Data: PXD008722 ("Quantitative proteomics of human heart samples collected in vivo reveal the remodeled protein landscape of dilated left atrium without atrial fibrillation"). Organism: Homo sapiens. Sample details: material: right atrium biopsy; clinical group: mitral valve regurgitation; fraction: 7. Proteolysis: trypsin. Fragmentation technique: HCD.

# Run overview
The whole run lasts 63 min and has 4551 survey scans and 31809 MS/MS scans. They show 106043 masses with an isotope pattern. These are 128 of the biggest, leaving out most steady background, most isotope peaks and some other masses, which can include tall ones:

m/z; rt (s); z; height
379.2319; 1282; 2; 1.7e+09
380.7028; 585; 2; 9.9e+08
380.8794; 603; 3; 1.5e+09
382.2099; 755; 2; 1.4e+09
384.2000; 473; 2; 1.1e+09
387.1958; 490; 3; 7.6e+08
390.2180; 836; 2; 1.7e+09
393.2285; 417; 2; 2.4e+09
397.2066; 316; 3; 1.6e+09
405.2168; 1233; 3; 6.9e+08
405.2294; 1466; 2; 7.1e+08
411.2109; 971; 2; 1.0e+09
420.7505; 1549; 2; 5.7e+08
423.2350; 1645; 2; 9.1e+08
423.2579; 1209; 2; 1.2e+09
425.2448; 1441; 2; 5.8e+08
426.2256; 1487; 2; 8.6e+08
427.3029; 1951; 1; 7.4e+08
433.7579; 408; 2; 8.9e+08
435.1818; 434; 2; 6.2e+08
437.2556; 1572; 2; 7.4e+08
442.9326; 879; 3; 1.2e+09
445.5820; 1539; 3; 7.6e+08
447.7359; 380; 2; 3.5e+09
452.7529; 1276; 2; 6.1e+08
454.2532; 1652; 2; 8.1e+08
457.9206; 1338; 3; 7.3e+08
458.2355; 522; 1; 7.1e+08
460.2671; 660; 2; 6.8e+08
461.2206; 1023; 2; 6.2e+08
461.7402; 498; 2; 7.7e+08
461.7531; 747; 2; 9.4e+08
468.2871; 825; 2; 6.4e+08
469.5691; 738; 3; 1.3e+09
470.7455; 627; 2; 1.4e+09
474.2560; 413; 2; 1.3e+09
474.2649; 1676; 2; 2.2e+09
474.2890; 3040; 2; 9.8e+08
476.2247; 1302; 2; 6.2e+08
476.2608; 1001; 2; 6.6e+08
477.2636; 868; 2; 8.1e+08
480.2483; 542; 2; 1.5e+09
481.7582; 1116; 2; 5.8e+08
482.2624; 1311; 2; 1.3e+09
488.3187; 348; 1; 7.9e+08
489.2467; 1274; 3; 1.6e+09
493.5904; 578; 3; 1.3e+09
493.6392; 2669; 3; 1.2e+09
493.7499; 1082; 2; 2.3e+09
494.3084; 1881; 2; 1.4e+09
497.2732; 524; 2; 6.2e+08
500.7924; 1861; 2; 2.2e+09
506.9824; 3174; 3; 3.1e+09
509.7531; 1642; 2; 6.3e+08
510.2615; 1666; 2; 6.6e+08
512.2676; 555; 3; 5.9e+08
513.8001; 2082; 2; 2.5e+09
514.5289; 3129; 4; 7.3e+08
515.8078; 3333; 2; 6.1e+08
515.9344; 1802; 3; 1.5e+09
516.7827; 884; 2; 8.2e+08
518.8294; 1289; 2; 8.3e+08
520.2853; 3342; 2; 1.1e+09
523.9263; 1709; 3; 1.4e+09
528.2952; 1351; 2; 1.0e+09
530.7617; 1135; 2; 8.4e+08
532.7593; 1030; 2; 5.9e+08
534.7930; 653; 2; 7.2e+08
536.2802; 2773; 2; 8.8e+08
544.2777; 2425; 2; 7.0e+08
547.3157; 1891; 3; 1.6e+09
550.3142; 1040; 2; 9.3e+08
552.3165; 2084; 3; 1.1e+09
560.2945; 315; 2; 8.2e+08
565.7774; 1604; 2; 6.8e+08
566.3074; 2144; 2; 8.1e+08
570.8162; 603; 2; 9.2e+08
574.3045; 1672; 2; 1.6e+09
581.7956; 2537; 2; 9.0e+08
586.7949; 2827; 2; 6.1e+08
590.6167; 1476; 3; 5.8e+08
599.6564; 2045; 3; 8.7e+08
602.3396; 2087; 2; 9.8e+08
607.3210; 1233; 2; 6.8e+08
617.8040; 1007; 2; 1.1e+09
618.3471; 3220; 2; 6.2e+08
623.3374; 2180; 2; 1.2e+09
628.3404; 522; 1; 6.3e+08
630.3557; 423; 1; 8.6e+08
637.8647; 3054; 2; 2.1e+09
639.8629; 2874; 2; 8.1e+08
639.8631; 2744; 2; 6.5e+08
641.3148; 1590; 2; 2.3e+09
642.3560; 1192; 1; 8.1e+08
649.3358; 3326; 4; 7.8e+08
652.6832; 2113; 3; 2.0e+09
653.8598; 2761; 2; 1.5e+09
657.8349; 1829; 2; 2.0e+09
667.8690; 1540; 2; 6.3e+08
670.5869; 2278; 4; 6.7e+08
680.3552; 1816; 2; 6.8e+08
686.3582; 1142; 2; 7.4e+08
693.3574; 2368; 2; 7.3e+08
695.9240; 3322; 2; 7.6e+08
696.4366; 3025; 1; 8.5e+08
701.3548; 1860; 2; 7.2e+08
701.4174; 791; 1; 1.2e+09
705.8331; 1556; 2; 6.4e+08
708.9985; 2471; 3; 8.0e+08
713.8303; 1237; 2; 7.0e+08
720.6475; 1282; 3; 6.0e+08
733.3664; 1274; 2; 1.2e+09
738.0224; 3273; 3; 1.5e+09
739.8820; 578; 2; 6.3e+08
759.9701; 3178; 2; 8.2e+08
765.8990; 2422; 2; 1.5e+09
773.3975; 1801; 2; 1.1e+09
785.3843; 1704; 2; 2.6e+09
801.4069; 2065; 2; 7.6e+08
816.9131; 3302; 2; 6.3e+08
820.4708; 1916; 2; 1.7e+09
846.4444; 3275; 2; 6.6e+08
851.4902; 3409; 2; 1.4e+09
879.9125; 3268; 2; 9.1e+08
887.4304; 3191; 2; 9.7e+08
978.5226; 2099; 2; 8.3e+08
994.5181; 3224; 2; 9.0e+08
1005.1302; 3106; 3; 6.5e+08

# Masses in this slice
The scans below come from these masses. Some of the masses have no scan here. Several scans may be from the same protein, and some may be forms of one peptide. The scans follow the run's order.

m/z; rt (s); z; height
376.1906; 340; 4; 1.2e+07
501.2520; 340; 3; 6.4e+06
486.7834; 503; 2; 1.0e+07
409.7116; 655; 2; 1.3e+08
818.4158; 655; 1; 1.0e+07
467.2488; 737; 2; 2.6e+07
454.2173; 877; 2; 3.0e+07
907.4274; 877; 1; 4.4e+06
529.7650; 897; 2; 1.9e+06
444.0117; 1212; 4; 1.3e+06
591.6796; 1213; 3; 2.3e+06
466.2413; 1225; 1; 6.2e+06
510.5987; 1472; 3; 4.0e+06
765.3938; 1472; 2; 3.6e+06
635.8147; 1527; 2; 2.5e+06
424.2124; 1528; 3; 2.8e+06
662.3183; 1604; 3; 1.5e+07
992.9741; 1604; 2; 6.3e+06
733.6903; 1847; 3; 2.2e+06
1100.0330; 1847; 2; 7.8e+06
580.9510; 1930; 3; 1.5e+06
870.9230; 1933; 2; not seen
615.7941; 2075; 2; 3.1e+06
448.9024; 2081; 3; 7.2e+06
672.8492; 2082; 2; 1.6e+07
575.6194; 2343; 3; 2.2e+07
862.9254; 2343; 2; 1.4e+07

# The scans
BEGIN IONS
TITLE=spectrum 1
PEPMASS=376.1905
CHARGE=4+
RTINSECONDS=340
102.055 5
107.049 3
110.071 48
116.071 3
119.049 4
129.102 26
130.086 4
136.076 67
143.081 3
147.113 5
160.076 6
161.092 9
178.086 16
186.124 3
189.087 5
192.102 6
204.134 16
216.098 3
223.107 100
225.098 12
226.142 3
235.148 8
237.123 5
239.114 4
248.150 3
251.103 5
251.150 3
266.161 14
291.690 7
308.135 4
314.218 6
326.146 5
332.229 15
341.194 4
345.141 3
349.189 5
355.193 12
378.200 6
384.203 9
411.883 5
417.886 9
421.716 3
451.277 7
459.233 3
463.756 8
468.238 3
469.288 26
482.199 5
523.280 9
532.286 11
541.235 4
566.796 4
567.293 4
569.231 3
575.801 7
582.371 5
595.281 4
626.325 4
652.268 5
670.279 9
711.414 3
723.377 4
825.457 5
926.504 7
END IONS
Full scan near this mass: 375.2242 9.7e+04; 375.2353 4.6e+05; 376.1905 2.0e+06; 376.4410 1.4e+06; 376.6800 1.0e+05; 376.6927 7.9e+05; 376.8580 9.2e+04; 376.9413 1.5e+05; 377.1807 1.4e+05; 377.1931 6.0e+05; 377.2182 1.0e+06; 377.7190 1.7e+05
Peak assignments:
| m/z | ion |
|---|---|
| 102.055 | immonium E |
| 110.071 | immonium H |
| 129.102 | y1-H2O |
| 130.086 | y1-NH3 |
| 136.076 | immonium Y |
| 147.113 | y1 |
| 161.092 | int. TS-CO |
| 186.124 | y2-H2O |
| 189.087 | int. TS |
| 204.134 | y2 |
| 216.098 | int. TN |
| 223.107 | a2 |
| 225.098 | int. SH |
| 235.148 | y4^2+ |
| 239.114 | int. HT |
| 251.103 | b2 |
| 251.150 | int. IH |
| 266.161 | int. HK |
| 291.690 | y5^2+ |
| 308.135 | int. TSH-H2O |
| 314.218 | y3-H2O |
| 326.146 | int. TSH |
| 332.229 | y3 |
| 345.141 | int. TNE |
| 355.193 | y9^3+ |
| 384.203 | y10^3+ |
| 417.886 | y11^3+ |
| 451.277 | y4-H2O |
| 463.756 | y8^2+ |
| 469.288 | y4 |
| 482.199 | int. HTNE |
| 523.280 | y9-H2O^2+ |
| 532.286 | y9^2+ |
| 566.796 | y10-H2O^2+ |
| 567.293 | y10-NH3^2+ |
| 575.801 | y10^2+ |
| 582.371 | y5 |
| 626.325 | y11^2+ |
| 711.414 | y6 |
| 825.457 | y7 |
| 926.504 | y8 |
Peptide call: SYTSHTNEIHKGK - very high
Source protein: Complement component C7 (C7, P10643)

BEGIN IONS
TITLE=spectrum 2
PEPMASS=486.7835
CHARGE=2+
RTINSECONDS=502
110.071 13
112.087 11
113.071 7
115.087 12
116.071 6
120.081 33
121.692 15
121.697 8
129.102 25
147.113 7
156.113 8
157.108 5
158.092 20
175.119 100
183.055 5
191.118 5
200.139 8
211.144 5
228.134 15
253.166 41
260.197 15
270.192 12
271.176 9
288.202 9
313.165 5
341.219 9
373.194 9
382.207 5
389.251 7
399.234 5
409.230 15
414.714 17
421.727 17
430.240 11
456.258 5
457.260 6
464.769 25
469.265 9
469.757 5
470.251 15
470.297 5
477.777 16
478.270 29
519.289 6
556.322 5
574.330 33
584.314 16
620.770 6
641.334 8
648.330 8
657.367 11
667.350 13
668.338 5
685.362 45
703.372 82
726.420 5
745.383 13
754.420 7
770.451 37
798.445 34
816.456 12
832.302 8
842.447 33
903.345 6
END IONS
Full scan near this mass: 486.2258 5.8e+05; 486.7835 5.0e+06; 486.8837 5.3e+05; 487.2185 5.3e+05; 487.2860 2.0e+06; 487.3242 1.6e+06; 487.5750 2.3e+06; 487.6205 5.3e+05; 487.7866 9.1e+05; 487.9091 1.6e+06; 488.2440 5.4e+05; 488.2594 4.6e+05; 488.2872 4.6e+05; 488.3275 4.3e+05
Peak assignments:
| m/z | ion |
|---|---|
| 112.087 | immonium R-NH3 |
| 157.108 | y1-H2O |
| 158.092 | y1-NH3 |
| 175.119 | y1 |
| 253.166 | b2-NH3 |
| 270.192 | b2 |
| 271.176 | y2-NH3 |
| 288.202 | y2 |
| 382.207 | b3-NH3 |
| 389.251 | y3 |
| 399.234 | b3 |
| 421.727 | y7-NH3^2+ |
| 430.240 | y7^2+ |
| 456.258 | b4 |
| 477.777 | p-H2O^2+ |
| 478.270 | p-NH3^2+ |
| 556.322 | y5-H2O |
| 574.330 | y5 |
| 584.314 | b5 |
| 657.367 | a6 |
| 667.350 | b6-H2O |
| 668.338 | b6-NH3 |
| 685.362 | b6 |
| 703.372 | y6 |
| 770.451 | a7 |
| 798.445 | b7 |
| 842.447 | y7-NH3 |
Peptide call: LREGQTLR - very high
Source protein: HCLS1-associated protein X-1 (HAX1, O00165)

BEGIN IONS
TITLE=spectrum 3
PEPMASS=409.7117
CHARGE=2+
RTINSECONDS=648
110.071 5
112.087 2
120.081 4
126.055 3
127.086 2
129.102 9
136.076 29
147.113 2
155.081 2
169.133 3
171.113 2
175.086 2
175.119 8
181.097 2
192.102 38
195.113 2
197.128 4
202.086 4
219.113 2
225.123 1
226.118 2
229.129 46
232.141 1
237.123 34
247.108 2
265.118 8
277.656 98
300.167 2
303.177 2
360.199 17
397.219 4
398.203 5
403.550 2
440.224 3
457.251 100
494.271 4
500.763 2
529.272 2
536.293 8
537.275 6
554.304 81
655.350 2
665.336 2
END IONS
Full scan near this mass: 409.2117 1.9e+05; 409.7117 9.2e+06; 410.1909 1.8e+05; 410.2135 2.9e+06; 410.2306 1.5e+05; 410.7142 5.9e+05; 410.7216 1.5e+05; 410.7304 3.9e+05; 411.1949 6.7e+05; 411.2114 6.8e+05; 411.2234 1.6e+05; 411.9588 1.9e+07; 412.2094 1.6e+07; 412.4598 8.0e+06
Peak assignments:
| m/z | ion |
|---|---|
| 112.087 | immonium R-NH3 |
| 127.086 | int. PG-CO |
| 136.076 | immonium Y |
| 155.081 | int. PG |
| 175.119 | y1 |
| 195.113 | int. PP |
| 226.118 | int. PGA |
| 229.129 | y5^2+ |
| 232.141 | y2 |
| 237.123 | a2 |
| 247.108 | b2-H2O |
| 265.118 | b2 |
| 277.656 | y6^2+ |
| 303.177 | y3 |
| 360.199 | y4 |
| 440.224 | y5-NH3 |
| 457.251 | y5 |
| 537.275 | y6-NH3 |
| 554.304 | y6 |
| 655.350 | y7 |
Peptide call: YTPPGAGR - very high
Source protein: Filamin-C (FLNC, Q14315)

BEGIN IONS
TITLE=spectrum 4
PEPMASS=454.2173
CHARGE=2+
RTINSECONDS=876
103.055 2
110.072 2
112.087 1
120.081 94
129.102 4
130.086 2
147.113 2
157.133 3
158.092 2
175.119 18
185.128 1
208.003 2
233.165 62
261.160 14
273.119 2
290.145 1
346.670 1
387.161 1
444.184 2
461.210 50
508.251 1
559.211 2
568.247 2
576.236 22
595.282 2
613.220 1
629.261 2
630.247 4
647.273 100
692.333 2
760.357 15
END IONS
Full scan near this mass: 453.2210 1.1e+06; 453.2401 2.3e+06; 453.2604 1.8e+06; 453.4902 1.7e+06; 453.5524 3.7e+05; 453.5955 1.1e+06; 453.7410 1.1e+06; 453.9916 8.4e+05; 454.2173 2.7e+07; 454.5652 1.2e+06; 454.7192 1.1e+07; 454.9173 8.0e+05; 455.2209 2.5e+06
Peak assignments:
| m/z | ion |
|---|---|
| 112.087 | immonium R-NH3 |
| 120.081 | immonium F |
| 157.133 | int. LA-CO |
| 158.092 | y1-NH3 |
| 175.119 | y1 |
| 185.128 | int. LA |
| 233.165 | a2 |
| 261.160 | b2 |
| 273.119 | y2-NH3 |
| 290.145 | y2 |
| 387.161 | y3-NH3 |
| 444.184 | y4-NH3 |
| 461.210 | y4 |
| 559.211 | y5-NH3 |
| 576.236 | y5 |
| 629.261 | y6-H2O |
| 630.247 | y6-NH3 |
| 647.273 | y6 |
| 760.357 | y7 |
Peptide call: FLADGNDR - very high
Source protein: Protein unc-45 homolog B (UNC45B, Q8IWX7)

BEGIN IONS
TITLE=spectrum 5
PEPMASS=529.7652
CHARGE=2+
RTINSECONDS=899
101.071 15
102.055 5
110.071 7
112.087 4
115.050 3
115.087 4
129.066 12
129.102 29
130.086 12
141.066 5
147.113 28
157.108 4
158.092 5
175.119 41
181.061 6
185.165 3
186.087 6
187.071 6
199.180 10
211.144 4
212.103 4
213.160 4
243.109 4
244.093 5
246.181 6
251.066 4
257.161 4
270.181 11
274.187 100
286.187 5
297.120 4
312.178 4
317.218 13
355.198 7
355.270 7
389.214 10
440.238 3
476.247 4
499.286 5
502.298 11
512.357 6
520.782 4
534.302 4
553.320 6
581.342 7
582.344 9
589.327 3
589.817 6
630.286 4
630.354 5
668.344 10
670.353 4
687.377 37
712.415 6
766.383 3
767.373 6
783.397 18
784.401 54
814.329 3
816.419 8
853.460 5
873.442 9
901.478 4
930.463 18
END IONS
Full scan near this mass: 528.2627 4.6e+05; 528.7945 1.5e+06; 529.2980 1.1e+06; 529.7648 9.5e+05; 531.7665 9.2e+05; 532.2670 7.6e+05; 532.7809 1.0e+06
Peak assignments:
| m/z | ion |
|---|---|
| 101.071 | a2 |
| 112.087 | immonium R-NH3 |
| 115.050 | int. GG |
| 129.066 | b2 |
| 157.108 | y1-H2O |
| 158.092 | a3 |
| 175.119 | y1 |
| 186.087 | b3 |
| 187.071 | int. GQ(+0.98) |
| 243.109 | b4 |
| 244.093 | int. GGQ(+0.98) |
| 257.161 | y2-NH3 |
| 274.187 | y2 |
| 389.214 | y3 |
| 502.298 | y4 |
| 630.354 | y5 |
| 670.353 | y6-NH3 |
| 687.377 | y6 |
| 816.419 | y7 |
| 873.442 | y8 |
| 930.463 | y9 |
Peptide call: GAGGQ(+0.98)GQLDVR - very high
Source protein: Filamin-C (FLNC, Q14315)

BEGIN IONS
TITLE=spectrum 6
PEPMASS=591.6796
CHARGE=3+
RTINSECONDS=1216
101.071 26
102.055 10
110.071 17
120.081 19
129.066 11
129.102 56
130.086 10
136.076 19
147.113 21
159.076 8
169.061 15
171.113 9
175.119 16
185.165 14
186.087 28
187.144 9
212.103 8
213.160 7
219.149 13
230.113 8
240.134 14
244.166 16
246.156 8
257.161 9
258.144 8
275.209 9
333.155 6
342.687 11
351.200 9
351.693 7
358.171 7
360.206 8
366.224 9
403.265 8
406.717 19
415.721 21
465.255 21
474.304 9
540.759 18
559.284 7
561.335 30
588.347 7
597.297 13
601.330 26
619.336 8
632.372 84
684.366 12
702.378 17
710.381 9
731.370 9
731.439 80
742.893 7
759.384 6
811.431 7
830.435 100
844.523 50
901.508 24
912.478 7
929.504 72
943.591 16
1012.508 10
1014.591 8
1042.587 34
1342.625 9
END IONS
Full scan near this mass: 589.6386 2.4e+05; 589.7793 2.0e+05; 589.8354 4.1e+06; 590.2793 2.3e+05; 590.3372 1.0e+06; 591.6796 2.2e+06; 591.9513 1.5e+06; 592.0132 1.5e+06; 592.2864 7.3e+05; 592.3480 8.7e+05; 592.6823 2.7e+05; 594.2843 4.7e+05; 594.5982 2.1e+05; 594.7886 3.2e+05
Peak assignments:
| m/z | ion |
|---|---|
| 101.071 | immonium Q |
| 102.055 | immonium E |
| 129.102 | y1-H2O |
| 130.086 | y1-NH3 |
| 147.113 | y1 |
| 159.076 | int. AS |
| 171.113 | int. VA |
| 185.165 | int. VL-CO |
| 212.103 | int. TQ-H2O |
| 213.160 | int. VL |
| 230.113 | int. TQ |
| 240.134 | int. VAS-H2O |
| 257.161 | int. QK |
| 258.144 | int. VAS |
| 275.209 | y2 |
| 342.687 | b6-H2O^2+ |
| 351.693 | b6^2+ |
| 358.171 | int. ASAQ |
| 366.224 | y7^2+ |
| 403.265 | y3 |
| 406.717 | b7-H2O^2+ |
| 415.721 | b7^2+ |
| 465.255 | b8^2+ |
| 474.304 | y4 |
| 561.335 | y5 |
| 601.330 | b5 |
| 632.372 | y6 |
| 684.366 | b6-H2O |
| 702.378 | b6 |
| 731.439 | y7 |
| 830.435 | b7 |
| 844.523 | y8 |
| 901.508 | a8 |
| 912.478 | b8-NH3 |
| 929.504 | b8 |
| 943.591 | y9 |
| 1014.591 | a9 |
| 1042.587 | b9 |
Peptide call: IRTTETQVLVASAQKK - very high
Source protein: Histidine--tRNA ligase, cytoplasmic (HARS1, P12081)

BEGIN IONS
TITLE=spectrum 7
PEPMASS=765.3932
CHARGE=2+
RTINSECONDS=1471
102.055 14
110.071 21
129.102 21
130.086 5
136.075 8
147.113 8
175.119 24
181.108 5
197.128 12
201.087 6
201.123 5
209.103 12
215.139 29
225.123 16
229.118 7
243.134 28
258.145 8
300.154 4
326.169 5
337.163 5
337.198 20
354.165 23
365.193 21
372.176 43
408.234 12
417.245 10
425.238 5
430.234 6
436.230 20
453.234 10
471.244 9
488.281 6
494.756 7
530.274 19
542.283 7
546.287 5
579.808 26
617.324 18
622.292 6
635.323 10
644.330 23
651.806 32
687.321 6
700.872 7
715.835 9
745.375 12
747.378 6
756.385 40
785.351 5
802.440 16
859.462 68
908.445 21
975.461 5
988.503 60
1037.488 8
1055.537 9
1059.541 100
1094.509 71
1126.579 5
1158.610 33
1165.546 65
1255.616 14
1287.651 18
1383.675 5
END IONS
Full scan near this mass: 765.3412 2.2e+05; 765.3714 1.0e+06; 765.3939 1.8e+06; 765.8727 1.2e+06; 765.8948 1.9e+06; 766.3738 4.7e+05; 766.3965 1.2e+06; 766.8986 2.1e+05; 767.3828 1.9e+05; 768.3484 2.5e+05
Peak assignments:
| m/z | ion |
|---|---|
| 102.055 | a1 |
| 175.119 | y1 |
| 201.087 | int. AE |
| 201.123 | int. EV-CO |
| 215.139 | a2 |
| 225.123 | b2-H2O |
| 229.118 | int. EV |
| 243.134 | b2 |
| 300.154 | int. EVA |
| 354.165 | b3-H2O |
| 372.176 | b3 |
| 417.245 | y3 |
| 430.234 | y8^2+ |
| 453.234 | b4-H2O |
| 471.244 | b4 |
| 494.756 | y9^2+ |
| 530.274 | y10^2+ |
| 542.283 | b5 |
| 546.287 | y4 |
| 579.808 | y11^2+ |
| 617.324 | y5 |
| 635.323 | y12-H2O^2+ |
| 644.330 | y12^2+ |
| 700.872 | y13^2+ |
| 756.385 | p-H2O^2+ |
| 802.440 | y7 |
| 859.462 | y8 |
| 988.503 | y9 |
| 1059.541 | y10 |
| 1158.610 | y11 |
| 1287.651 | y12 |
Peptide call: ELEVAEGGKAELER - very high
Source protein: Hsp90 co-chaperone Cdc37 (CDC37, Q16543)

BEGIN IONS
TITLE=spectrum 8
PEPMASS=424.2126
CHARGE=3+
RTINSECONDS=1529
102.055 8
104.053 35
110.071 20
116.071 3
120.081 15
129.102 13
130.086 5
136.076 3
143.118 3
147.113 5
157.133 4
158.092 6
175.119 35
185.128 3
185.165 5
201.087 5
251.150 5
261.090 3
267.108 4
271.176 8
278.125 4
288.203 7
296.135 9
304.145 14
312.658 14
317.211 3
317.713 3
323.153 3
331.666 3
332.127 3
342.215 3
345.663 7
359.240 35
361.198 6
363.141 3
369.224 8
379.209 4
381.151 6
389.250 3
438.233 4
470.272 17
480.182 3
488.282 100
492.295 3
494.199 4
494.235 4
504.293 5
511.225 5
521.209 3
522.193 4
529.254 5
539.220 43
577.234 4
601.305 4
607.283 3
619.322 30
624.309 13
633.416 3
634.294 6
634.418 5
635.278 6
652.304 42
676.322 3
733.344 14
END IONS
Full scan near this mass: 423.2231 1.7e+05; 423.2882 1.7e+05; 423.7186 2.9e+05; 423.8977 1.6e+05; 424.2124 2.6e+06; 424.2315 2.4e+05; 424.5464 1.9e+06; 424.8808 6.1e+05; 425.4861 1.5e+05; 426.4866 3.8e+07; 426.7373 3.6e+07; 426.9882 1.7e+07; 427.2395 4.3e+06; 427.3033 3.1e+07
Peak assignments:
| m/z | ion |
|---|---|
| 102.055 | immonium E |
| 104.053 | immonium M |
| 110.071 | immonium H |
| 157.133 | int. AI-CO |
| 158.092 | y1-NH3 |
| 175.119 | y1 |
| 185.128 | int. AI |
| 201.087 | int. EA |
| 261.090 | int. ME |
| 267.108 | int. HE |
| 271.176 | y2-NH3 |
| 278.125 | b3-H2O |
| 288.203 | y2 |
| 296.135 | b3 |
| 332.127 | int. MEA |
| 342.215 | y3-NH3 |
| 359.240 | y3 |
| 363.141 | int. HEN-H2O |
| 381.151 | int. HEN |
| 470.272 | y4-H2O |
| 488.282 | y4 |
| 494.235 | int. HENL |
| 511.225 | a5 |
| 521.209 | b5-H2O |
| 522.193 | b5-NH3 |
| 539.220 | b5 |
| 619.322 | y5 |
| 624.309 | a6 |
| 634.294 | b6-H2O |
| 635.278 | b6-NH3 |
| 652.304 | b6 |
Peptide call: SAHENLMEAIR - very high
Source protein: Leiomodin-2 (LMOD2, Q6P5Q4)

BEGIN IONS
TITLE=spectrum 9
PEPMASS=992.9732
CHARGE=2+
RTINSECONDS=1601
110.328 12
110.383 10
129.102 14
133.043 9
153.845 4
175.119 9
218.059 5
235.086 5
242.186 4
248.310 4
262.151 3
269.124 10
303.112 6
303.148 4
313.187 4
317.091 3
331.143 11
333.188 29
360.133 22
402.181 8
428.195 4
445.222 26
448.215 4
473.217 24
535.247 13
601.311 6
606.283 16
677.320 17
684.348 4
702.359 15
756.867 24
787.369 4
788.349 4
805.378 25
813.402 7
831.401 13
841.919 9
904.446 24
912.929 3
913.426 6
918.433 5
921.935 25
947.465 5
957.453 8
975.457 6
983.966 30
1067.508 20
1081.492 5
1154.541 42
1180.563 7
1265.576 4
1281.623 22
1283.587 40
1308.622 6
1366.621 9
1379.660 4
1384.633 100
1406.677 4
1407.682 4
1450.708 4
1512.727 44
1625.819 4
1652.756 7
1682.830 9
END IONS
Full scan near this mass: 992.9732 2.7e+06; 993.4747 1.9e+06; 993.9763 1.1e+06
Peak assignments:
| m/z | ion |
|---|---|
| 133.043 | immonium C(cam) |
| 175.119 | y1 |
| 218.059 | int. C(+57.02)G |
| 242.186 | int. LK |
| 262.151 | y2 |
| 303.112 | b3 |
| 331.143 | int. C(+57.02)GL |
| 333.188 | y3 |
| 360.133 | b4 |
| 402.181 | int. AC(+57.02)GL |
| 445.222 | a5 |
| 448.215 | y4 |
| 473.217 | b5 |
| 535.247 | y5 |
| 601.311 | b6 |
| 606.283 | y6 |
| 677.320 | y7 |
| 684.348 | b7-H2O |
| 702.359 | b7 |
| 756.867 | y14^2+ |
| 787.369 | y8-H2O |
| 788.349 | y8-NH3 |
| 805.378 | y8 |
| 813.402 | y15^2+ |
| 831.401 | b8 |
| 841.919 | y16^2+ |
| 904.446 | y9 |
| 912.929 | y17-H2O^2+ |
| 913.426 | y17-NH3^2+ |
| 918.433 | b9 |
| 921.935 | y17^2+ |
| 957.453 | y18^2+ |
| 983.966 | p-H2O^2+ |
| 1067.508 | y10 |
| 1081.492 | b10 |
| 1154.541 | y11 |
| 1180.563 | b11 |
| 1265.576 | y12-H2O |
| 1283.587 | y12 |
| 1308.622 | b12 |
| 1366.621 | y13-H2O |
| 1379.660 | b13 |
| 1384.633 | y13 |
| 1450.708 | b14 |
| 1512.727 | y14 |
| 1625.819 | y15 |
| 1652.756 | b16 |
| 1682.830 | y16 |
Peptide call: AAC(+57.02)GLKTESYVQAASDASR - very high
Source protein: Protein unc-45 homolog B (UNC45B, Q8IWX7)

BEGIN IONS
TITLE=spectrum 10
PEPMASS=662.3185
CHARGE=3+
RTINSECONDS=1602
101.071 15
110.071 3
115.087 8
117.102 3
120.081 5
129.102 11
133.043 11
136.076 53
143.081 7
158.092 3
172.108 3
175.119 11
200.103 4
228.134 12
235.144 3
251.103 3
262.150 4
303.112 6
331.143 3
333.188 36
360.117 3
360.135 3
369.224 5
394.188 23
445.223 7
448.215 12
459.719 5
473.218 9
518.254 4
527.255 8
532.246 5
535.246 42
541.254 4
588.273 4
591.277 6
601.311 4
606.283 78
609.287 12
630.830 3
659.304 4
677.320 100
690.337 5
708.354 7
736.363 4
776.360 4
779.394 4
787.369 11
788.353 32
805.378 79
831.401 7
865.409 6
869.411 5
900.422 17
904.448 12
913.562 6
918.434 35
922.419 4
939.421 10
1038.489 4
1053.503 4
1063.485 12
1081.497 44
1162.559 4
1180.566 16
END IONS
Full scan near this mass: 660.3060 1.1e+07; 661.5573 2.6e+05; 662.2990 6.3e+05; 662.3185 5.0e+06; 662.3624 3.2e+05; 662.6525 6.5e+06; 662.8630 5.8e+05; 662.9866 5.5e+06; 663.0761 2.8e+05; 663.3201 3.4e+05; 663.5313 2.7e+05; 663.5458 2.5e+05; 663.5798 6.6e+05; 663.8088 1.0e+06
The same neutral mass as scan 9, in a different charge state and at about the same time. Shared peaks include scan 9's y2, y3, y4, y5, y6, y7, y8 and y9.
Peak assignments:
| m/z | ion |
|---|---|
| 101.071 | immonium Q |
| 115.087 | a2 |
| 133.043 | immonium C(cam) |
| 136.076 | immonium Y |
| 143.081 | b2 |
| 158.092 | y1-NH3 |
| 172.108 | int. QA-CO |
| 175.119 | y1 |
| 200.103 | int. QA |
| 228.134 | int. VQ |
| 251.103 | int. SY |
| 262.150 | y2 |
| 303.112 | b3 |
| 331.143 | int. C(+57.02)GL |
| 333.188 | y3 |
| 360.135 | b4 |
| 394.188 | y8-H2O^2+ |
| 445.223 | a5 |
| 448.215 | y4 |
| 459.719 | b9^2+ |
| 473.218 | b5 |
| 532.246 | b10-H2O^2+ |
| 535.246 | y5 |
| 541.254 | b10^2+ |
| 588.273 | y6-H2O |
| 601.311 | b6 |
| 606.283 | y6 |
| 659.304 | y7-H2O |
| 677.320 | y7 |
| 690.337 | b13^2+ |
| 787.369 | y8-H2O |
| 788.353 | y8-NH3 |
| 805.378 | y8 |
| 831.401 | b8 |
| 900.422 | b9-H2O |
| 904.448 | y9 |
| 918.434 | b9 |
| 1053.503 | a10 |
| 1063.485 | b10-H2O |
| 1081.497 | b10 |
| 1162.559 | b11-H2O |
| 1180.566 | b11 |
Peptide call: AAC(+57.02)GLKTESYVQAASDASR - very high
Source protein: Protein unc-45 homolog B (UNC45B, Q8IWX7)

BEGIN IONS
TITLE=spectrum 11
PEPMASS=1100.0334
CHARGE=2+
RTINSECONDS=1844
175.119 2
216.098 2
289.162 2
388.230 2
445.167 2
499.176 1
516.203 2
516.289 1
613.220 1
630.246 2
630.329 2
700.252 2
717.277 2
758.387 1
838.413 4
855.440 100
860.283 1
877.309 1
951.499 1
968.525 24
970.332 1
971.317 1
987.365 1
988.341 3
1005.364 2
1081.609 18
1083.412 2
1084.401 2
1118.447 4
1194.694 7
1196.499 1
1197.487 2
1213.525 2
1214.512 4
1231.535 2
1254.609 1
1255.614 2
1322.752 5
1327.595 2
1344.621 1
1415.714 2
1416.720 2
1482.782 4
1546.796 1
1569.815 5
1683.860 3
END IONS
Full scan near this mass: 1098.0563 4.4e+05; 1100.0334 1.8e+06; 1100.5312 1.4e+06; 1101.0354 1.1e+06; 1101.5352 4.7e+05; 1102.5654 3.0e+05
Peak assignments:
| m/z | ion |
|---|---|
| 175.119 | y1 |
| 216.098 | b2 |
| 289.162 | y2 |
| 388.230 | y3 |
| 445.167 | b4 |
| 499.176 | b5-NH3 |
| 516.203 | b5 |
| 516.289 | y4 |
| 613.220 | b6-NH3 |
| 630.246 | b6 |
| 630.329 | y5 |
| 700.252 | b7-NH3 |
| 717.277 | b7 |
| 758.387 | y6 |
| 838.413 | y7-NH3 |
| 855.440 | y7 |
| 860.283 | b8-NH3 |
| 877.309 | b8 |
| 951.499 | y8-NH3 |
| 968.525 | y8 |
| 987.365 | b9-H2O |
| 988.341 | b9-NH3 |
| 1005.364 | b9 |
| 1081.609 | y9 |
| 1118.447 | b10 |
| 1194.694 | y10 |
| 1213.525 | b11-H2O |
| 1214.512 | b11-NH3 |
| 1231.535 | b11 |
| 1322.752 | y11 |
| 1327.595 | b12-NH3 |
| 1344.621 | b12 |
| 1482.782 | y12 |
| 1569.815 | y13 |
| 1683.860 | y14 |
Peptide call: NTNDANSC(+57.02)QIIIPQNQVNR - very high
Source protein: Rab GDP dissociation inhibitor alpha (GDI1, P31150) (or a close relative)

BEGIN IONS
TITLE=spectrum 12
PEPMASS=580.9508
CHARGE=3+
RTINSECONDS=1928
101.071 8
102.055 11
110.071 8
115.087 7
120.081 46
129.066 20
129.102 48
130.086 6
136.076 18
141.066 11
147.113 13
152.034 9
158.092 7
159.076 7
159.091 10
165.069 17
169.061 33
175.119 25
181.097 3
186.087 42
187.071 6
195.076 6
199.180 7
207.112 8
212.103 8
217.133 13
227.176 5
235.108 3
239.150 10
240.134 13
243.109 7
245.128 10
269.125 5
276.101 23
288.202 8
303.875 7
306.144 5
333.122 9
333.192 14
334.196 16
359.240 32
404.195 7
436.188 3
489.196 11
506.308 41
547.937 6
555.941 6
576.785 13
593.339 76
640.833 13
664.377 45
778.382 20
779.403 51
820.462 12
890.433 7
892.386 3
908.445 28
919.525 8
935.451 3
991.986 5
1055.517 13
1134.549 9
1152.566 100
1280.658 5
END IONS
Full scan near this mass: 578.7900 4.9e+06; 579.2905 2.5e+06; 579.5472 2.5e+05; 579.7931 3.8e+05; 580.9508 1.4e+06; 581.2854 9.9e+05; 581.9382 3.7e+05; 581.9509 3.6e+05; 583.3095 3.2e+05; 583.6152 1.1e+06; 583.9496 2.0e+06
Peak assignments:
| m/z | ion |
|---|---|
| 101.071 | immonium Q |
| 102.055 | immonium E |
| 120.081 | immonium F |
| 141.066 | int. AS-H2O |
| 158.092 | a2 |
| 159.076 | int. AS |
| 169.061 | b2-NH3 |
| 175.119 | y1 |
| 186.087 | b2 |
| 187.071 | int. DA |
| 207.112 | int. SF-CO |
| 217.133 | int. PF-CO |
| 235.108 | int. SF |
| 245.128 | int. PF |
| 269.125 | b3-CH4SO |
| 276.101 | int. QM(+15.99) |
| 288.202 | y2 |
| 306.144 | int. ASF |
| 333.122 | b3 |
| 359.240 | y3 |
| 404.195 | int. M(+15.99)QK |
| 489.196 | int. PFED |
| 506.308 | y4 |
| 576.785 | y10^2+ |
| 593.339 | y5 |
| 640.833 | y11^2+ |
| 664.377 | y6 |
| 778.382 | y13^2+ |
| 779.403 | y7 |
| 890.433 | y8-H2O |
| 908.445 | y8 |
| 1055.517 | y9 |
| 1134.549 | y10-H2O |
| 1152.566 | y10 |
| 1280.658 | y11 |
Peptide call: GQM(+15.99)QKPFEDASFALR - very high
Source protein: Peptidyl-prolyl cis-trans isomerase NIMA-interacting 1 (PIN1, Q13526)

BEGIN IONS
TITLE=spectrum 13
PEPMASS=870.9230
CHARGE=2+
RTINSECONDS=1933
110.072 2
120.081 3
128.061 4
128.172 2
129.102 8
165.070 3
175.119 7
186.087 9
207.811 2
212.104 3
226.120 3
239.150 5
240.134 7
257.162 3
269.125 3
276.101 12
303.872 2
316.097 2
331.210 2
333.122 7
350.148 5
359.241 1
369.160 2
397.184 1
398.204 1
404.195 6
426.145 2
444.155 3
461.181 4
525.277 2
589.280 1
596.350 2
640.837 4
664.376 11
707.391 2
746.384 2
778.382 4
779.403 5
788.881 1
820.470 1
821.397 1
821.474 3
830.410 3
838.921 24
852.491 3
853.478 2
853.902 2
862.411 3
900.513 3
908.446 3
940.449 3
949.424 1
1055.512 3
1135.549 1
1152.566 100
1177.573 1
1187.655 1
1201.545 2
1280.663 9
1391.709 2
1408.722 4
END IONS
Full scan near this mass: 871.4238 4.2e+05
The same neutral mass as scan 12, in a different charge state and at about the same time. Shared peaks include scan 12's y6, y7, y8, y9, y10, y11, y11^2+ and y13^2+.
Peak assignments:
| m/z | ion |
|---|---|
| 120.081 | immonium F |
| 175.119 | y1 |
| 186.087 | b2 |
| 257.162 | int. QK |
| 269.125 | b3-CH4SO |
| 276.101 | int. QM(+15.99) |
| 316.097 | b3-NH3 |
| 333.122 | b3 |
| 359.241 | y3 |
| 397.184 | b4-CH4SO |
| 404.195 | int. M(+15.99)QK |
| 444.155 | b4-NH3 |
| 461.181 | b4 |
| 525.277 | b5-CH4SO |
| 589.280 | b5 |
| 640.837 | y11^2+ |
| 664.376 | y6 |
| 746.384 | y13-CH4SO^2+ |
| 778.382 | y13^2+ |
| 779.403 | y7 |
| 838.921 | p-CH4SO^2+ |
| 862.411 | p-NH3^2+ |
| 908.446 | y8 |
| 1055.512 | y9 |
| 1135.549 | y10-NH3 |
| 1152.566 | y10 |
| 1280.663 | y11 |
| 1408.722 | y12 |
Peptide call: GQM(+15.99)QKPFEDASFALR - very high
Source protein: Peptidyl-prolyl cis-trans isomerase NIMA-interacting 1 (PIN1, Q13526)

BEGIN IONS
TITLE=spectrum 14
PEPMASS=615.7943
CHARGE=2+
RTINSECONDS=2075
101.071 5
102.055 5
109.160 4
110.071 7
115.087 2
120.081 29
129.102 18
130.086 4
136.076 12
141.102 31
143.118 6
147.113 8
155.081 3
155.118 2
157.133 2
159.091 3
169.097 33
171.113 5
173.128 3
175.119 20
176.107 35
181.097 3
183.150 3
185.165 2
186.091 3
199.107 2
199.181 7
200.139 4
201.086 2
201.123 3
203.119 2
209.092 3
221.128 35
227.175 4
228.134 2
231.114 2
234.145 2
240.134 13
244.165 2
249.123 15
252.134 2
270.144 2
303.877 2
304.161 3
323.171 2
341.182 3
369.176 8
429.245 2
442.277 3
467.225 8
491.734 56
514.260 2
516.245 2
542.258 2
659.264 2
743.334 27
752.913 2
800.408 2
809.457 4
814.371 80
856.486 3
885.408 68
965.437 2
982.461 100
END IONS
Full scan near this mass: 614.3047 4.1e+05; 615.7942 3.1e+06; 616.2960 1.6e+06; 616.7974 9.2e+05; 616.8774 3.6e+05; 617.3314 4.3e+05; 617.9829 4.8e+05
Peak assignments:
| m/z | ion |
|---|---|
| 102.055 | immonium E |
| 120.081 | immonium F |
| 136.076 | immonium Y |
| 141.102 | int. PA-CO |
| 169.097 | int. PA |
| 171.113 | int. TP-CO |
| 175.119 | y1 |
| 181.097 | int. TP-H2O |
| 199.107 | int. TP |
| 201.086 | int. AE |
| 221.128 | a2 |
| 231.114 | b2-H2O |
| 240.134 | int. PAA |
| 249.123 | b2 |
| 252.134 | int. TPA-H2O |
| 270.144 | int. TPA |
| 304.161 | y2 |
| 341.182 | int. TPAA |
| 369.176 | int. PAAE |
| 467.225 | y3 |
| 491.734 | y8^2+ |
| 516.245 | int. PAAEF |
| 542.258 | y9^2+ |
| 743.334 | y5 |
| 814.371 | y6 |
| 885.408 | y7 |
| 965.437 | y8-NH3 |
| 982.461 | y8 |
Peptide call: FTPAAEFYER - very high
Source protein: Sodium-dependent noradrenaline transporter (SLC6A2, P23975)

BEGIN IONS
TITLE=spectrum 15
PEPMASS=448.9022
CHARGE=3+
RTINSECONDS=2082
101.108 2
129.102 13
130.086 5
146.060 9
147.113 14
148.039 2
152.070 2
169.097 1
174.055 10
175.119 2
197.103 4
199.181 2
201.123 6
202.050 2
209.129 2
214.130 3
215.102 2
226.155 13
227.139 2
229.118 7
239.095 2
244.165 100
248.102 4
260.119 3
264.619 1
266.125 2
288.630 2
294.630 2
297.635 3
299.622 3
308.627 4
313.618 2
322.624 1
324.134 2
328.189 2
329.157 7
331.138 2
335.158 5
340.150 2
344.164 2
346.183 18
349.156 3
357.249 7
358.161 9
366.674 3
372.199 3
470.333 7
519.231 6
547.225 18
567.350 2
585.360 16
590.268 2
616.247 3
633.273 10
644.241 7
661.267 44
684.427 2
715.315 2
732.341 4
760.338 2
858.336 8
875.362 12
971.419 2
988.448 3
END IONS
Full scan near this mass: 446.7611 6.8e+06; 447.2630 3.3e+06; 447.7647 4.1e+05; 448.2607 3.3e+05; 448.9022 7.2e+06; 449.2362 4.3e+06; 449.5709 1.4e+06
Peak assignments:
| m/z | ion |
|---|---|
| 101.108 | immonium K |
| 129.102 | y1-H2O |
| 130.086 | y1-NH3 |
| 147.113 | y1 |
| 197.103 | b2-NH3 |
| 201.123 | int. DL-CO |
| 214.130 | b2 |
| 215.102 | int. VD |
| 226.155 | y2-H2O |
| 227.139 | y2-NH3 |
| 229.118 | int. DL |
| 244.165 | y2 |
| 322.624 | b5-NH3^2+ |
| 329.157 | b3 |
| 331.138 | b5^2+ |
| 357.249 | y3 |
| 470.333 | y4 |
| 519.231 | a4 |
| 547.225 | b4 |
| 567.350 | y5-H2O |
| 585.360 | y5 |
| 633.273 | a5 |
| 644.241 | b5-NH3 |
| 661.267 | b5 |
| 684.427 | y6 |
| 732.341 | a6 |
| 760.338 | b6 |
| 858.336 | b7-NH3 |
| 875.362 | b7 |
| 971.419 | b8-NH3 |
| 988.448 | b8 |
Peptide call: GRDW(+31.99)NVDLIPK - high
Source protein: Rab GDP dissociation inhibitor alpha (GDI1, P31150) (or a close relative)

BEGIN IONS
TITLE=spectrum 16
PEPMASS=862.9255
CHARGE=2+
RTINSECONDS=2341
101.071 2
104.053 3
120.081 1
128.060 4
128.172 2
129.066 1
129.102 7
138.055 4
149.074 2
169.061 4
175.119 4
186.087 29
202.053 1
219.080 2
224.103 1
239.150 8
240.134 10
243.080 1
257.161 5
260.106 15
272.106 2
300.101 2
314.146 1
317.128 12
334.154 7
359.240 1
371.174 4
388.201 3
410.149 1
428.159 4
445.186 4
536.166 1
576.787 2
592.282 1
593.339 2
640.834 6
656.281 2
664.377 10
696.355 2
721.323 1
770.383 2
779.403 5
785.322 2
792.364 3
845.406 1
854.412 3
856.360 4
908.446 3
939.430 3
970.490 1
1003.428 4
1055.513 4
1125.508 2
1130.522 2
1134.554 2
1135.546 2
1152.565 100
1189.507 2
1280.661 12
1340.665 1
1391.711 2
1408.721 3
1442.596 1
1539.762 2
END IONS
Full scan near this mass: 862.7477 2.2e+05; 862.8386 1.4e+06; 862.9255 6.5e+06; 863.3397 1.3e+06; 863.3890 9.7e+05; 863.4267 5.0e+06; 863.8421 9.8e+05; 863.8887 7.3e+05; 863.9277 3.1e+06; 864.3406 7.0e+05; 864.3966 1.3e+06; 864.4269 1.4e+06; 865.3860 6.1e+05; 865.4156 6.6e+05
Against scan 12, the neutral mass is about 15.99 Da lighter. Shared peaks include that scan's y6, y7, y8, y9, y10, y10^2+, y11 and y11^2+. Moved by the same mass, divided by the ion's charge: that scan's b3 to 317.128, y13^2+ to 770.383.
Peak assignments:
| m/z | ion |
|---|---|
| 101.071 | immonium Q |
| 104.053 | immonium M |
| 120.081 | immonium F |
| 169.061 | b2-NH3 |
| 175.119 | y1 |
| 186.087 | b2 |
| 257.161 | int. QK |
| 260.106 | int. QM |
| 300.101 | b3-NH3 |
| 317.128 | b3 |
| 359.240 | y3 |
| 388.201 | int. MQK |
| 428.159 | b4-NH3 |
| 445.186 | b4 |
| 576.787 | y10^2+ |
| 593.339 | y5 |
| 640.834 | y11^2+ |
| 664.377 | y6 |
| 696.355 | y12-NH3^2+ |
| 770.383 | y13^2+ |
| 779.403 | y7 |
| 854.412 | p-NH3^2+ |
| 908.446 | y8 |
| 1055.513 | y9 |
| 1134.554 | y10-H2O |
| 1135.546 | y10-NH3 |
| 1152.565 | y10 |
| 1280.661 | y11 |
| 1408.721 | y12 |
| 1539.762 | y13 |
Peptide call: GQMQKPFEDASFALR - very high
Source protein: Peptidyl-prolyl cis-trans isomerase NIMA-interacting 1 (PIN1, Q13526)
Probable co-eluting peptide: AM(+15.99)DSDWFAENYM(+15.99)GR (2+, m/z 862.84): b2 219.080, b5 536.166, y5 656.281, y6 785.322, y7 856.360, y8 1003.428, y9 1189.507

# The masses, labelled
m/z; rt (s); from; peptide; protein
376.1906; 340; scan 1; SYTSHTNEIHKGK; C7
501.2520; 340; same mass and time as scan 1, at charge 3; SYTSHTNEIHKGK; C7
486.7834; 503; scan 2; LREGQTLR; HAX1
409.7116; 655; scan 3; YTPPGAGR; FLNC
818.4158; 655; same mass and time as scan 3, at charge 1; YTPPGAGR; FLNC
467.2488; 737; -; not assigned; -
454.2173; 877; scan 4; FLADGNDR; UNC45B
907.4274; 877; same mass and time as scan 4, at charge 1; FLADGNDR; UNC45B
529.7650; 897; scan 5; GAGGQ(+0.98)GQLDVR; FLNC
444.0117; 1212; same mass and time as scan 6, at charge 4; IRTTETQVLVASAQKK; HARS1
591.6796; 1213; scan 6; IRTTETQVLVASAQKK; HARS1
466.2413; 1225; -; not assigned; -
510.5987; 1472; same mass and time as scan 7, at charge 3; ELEVAEGGKAELER; CDC37
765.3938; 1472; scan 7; ELEVAEGGKAELER; CDC37
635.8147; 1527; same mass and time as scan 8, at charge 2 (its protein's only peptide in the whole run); SAHENLMEAIR; LMOD2 (rests on one peptide)
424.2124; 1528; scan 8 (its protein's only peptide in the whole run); SAHENLMEAIR; LMOD2 (rests on one peptide)
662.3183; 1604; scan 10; AAC(+57.02)GLKTESYVQAASDASR; UNC45B
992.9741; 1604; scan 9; AAC(+57.02)GLKTESYVQAASDASR; UNC45B
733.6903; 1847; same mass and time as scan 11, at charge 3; NTNDANSC(+57.02)QIIIPQNQVNR; GDI1 (or a close relative)
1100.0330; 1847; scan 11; NTNDANSC(+57.02)QIIIPQNQVNR; GDI1 (or a close relative)
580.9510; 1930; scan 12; GQM(+15.99)QKPFEDASFALR; PIN1
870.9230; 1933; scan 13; GQM(+15.99)QKPFEDASFALR; PIN1
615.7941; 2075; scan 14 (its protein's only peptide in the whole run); FTPAAEFYER; SLC6A2 (rests on one peptide)
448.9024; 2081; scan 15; GRDW(+31.99)NVDLIPK; GDI1 (or a close relative)
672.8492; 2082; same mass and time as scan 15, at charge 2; GRDW(+31.99)NVDLIPK; GDI1 (or a close relative)
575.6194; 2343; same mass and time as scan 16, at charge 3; GQMQKPFEDASFALR; PIN1
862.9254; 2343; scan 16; GQMQKPFEDASFALR; PIN1

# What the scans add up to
- Scans 3 and 5: 2 peptides of Filamin-C (FLNC, Q14315). These scans cover residues 833-840 and 992-1002 of its 2725 residues.
- Scans 4, 9 and 10: 2 peptides of Protein unc-45 homolog B (UNC45B, Q8IWX7). These scans cover residues 50-68 and 798-805 of its 931 residues.
- Scans 11 and 15: 2 peptides of Rab GDP dissociation inhibitor alpha (GDI1, P31150). These scans cover residues 69-79 and 310-328 of its 447 residues. Each could also come from a close relative.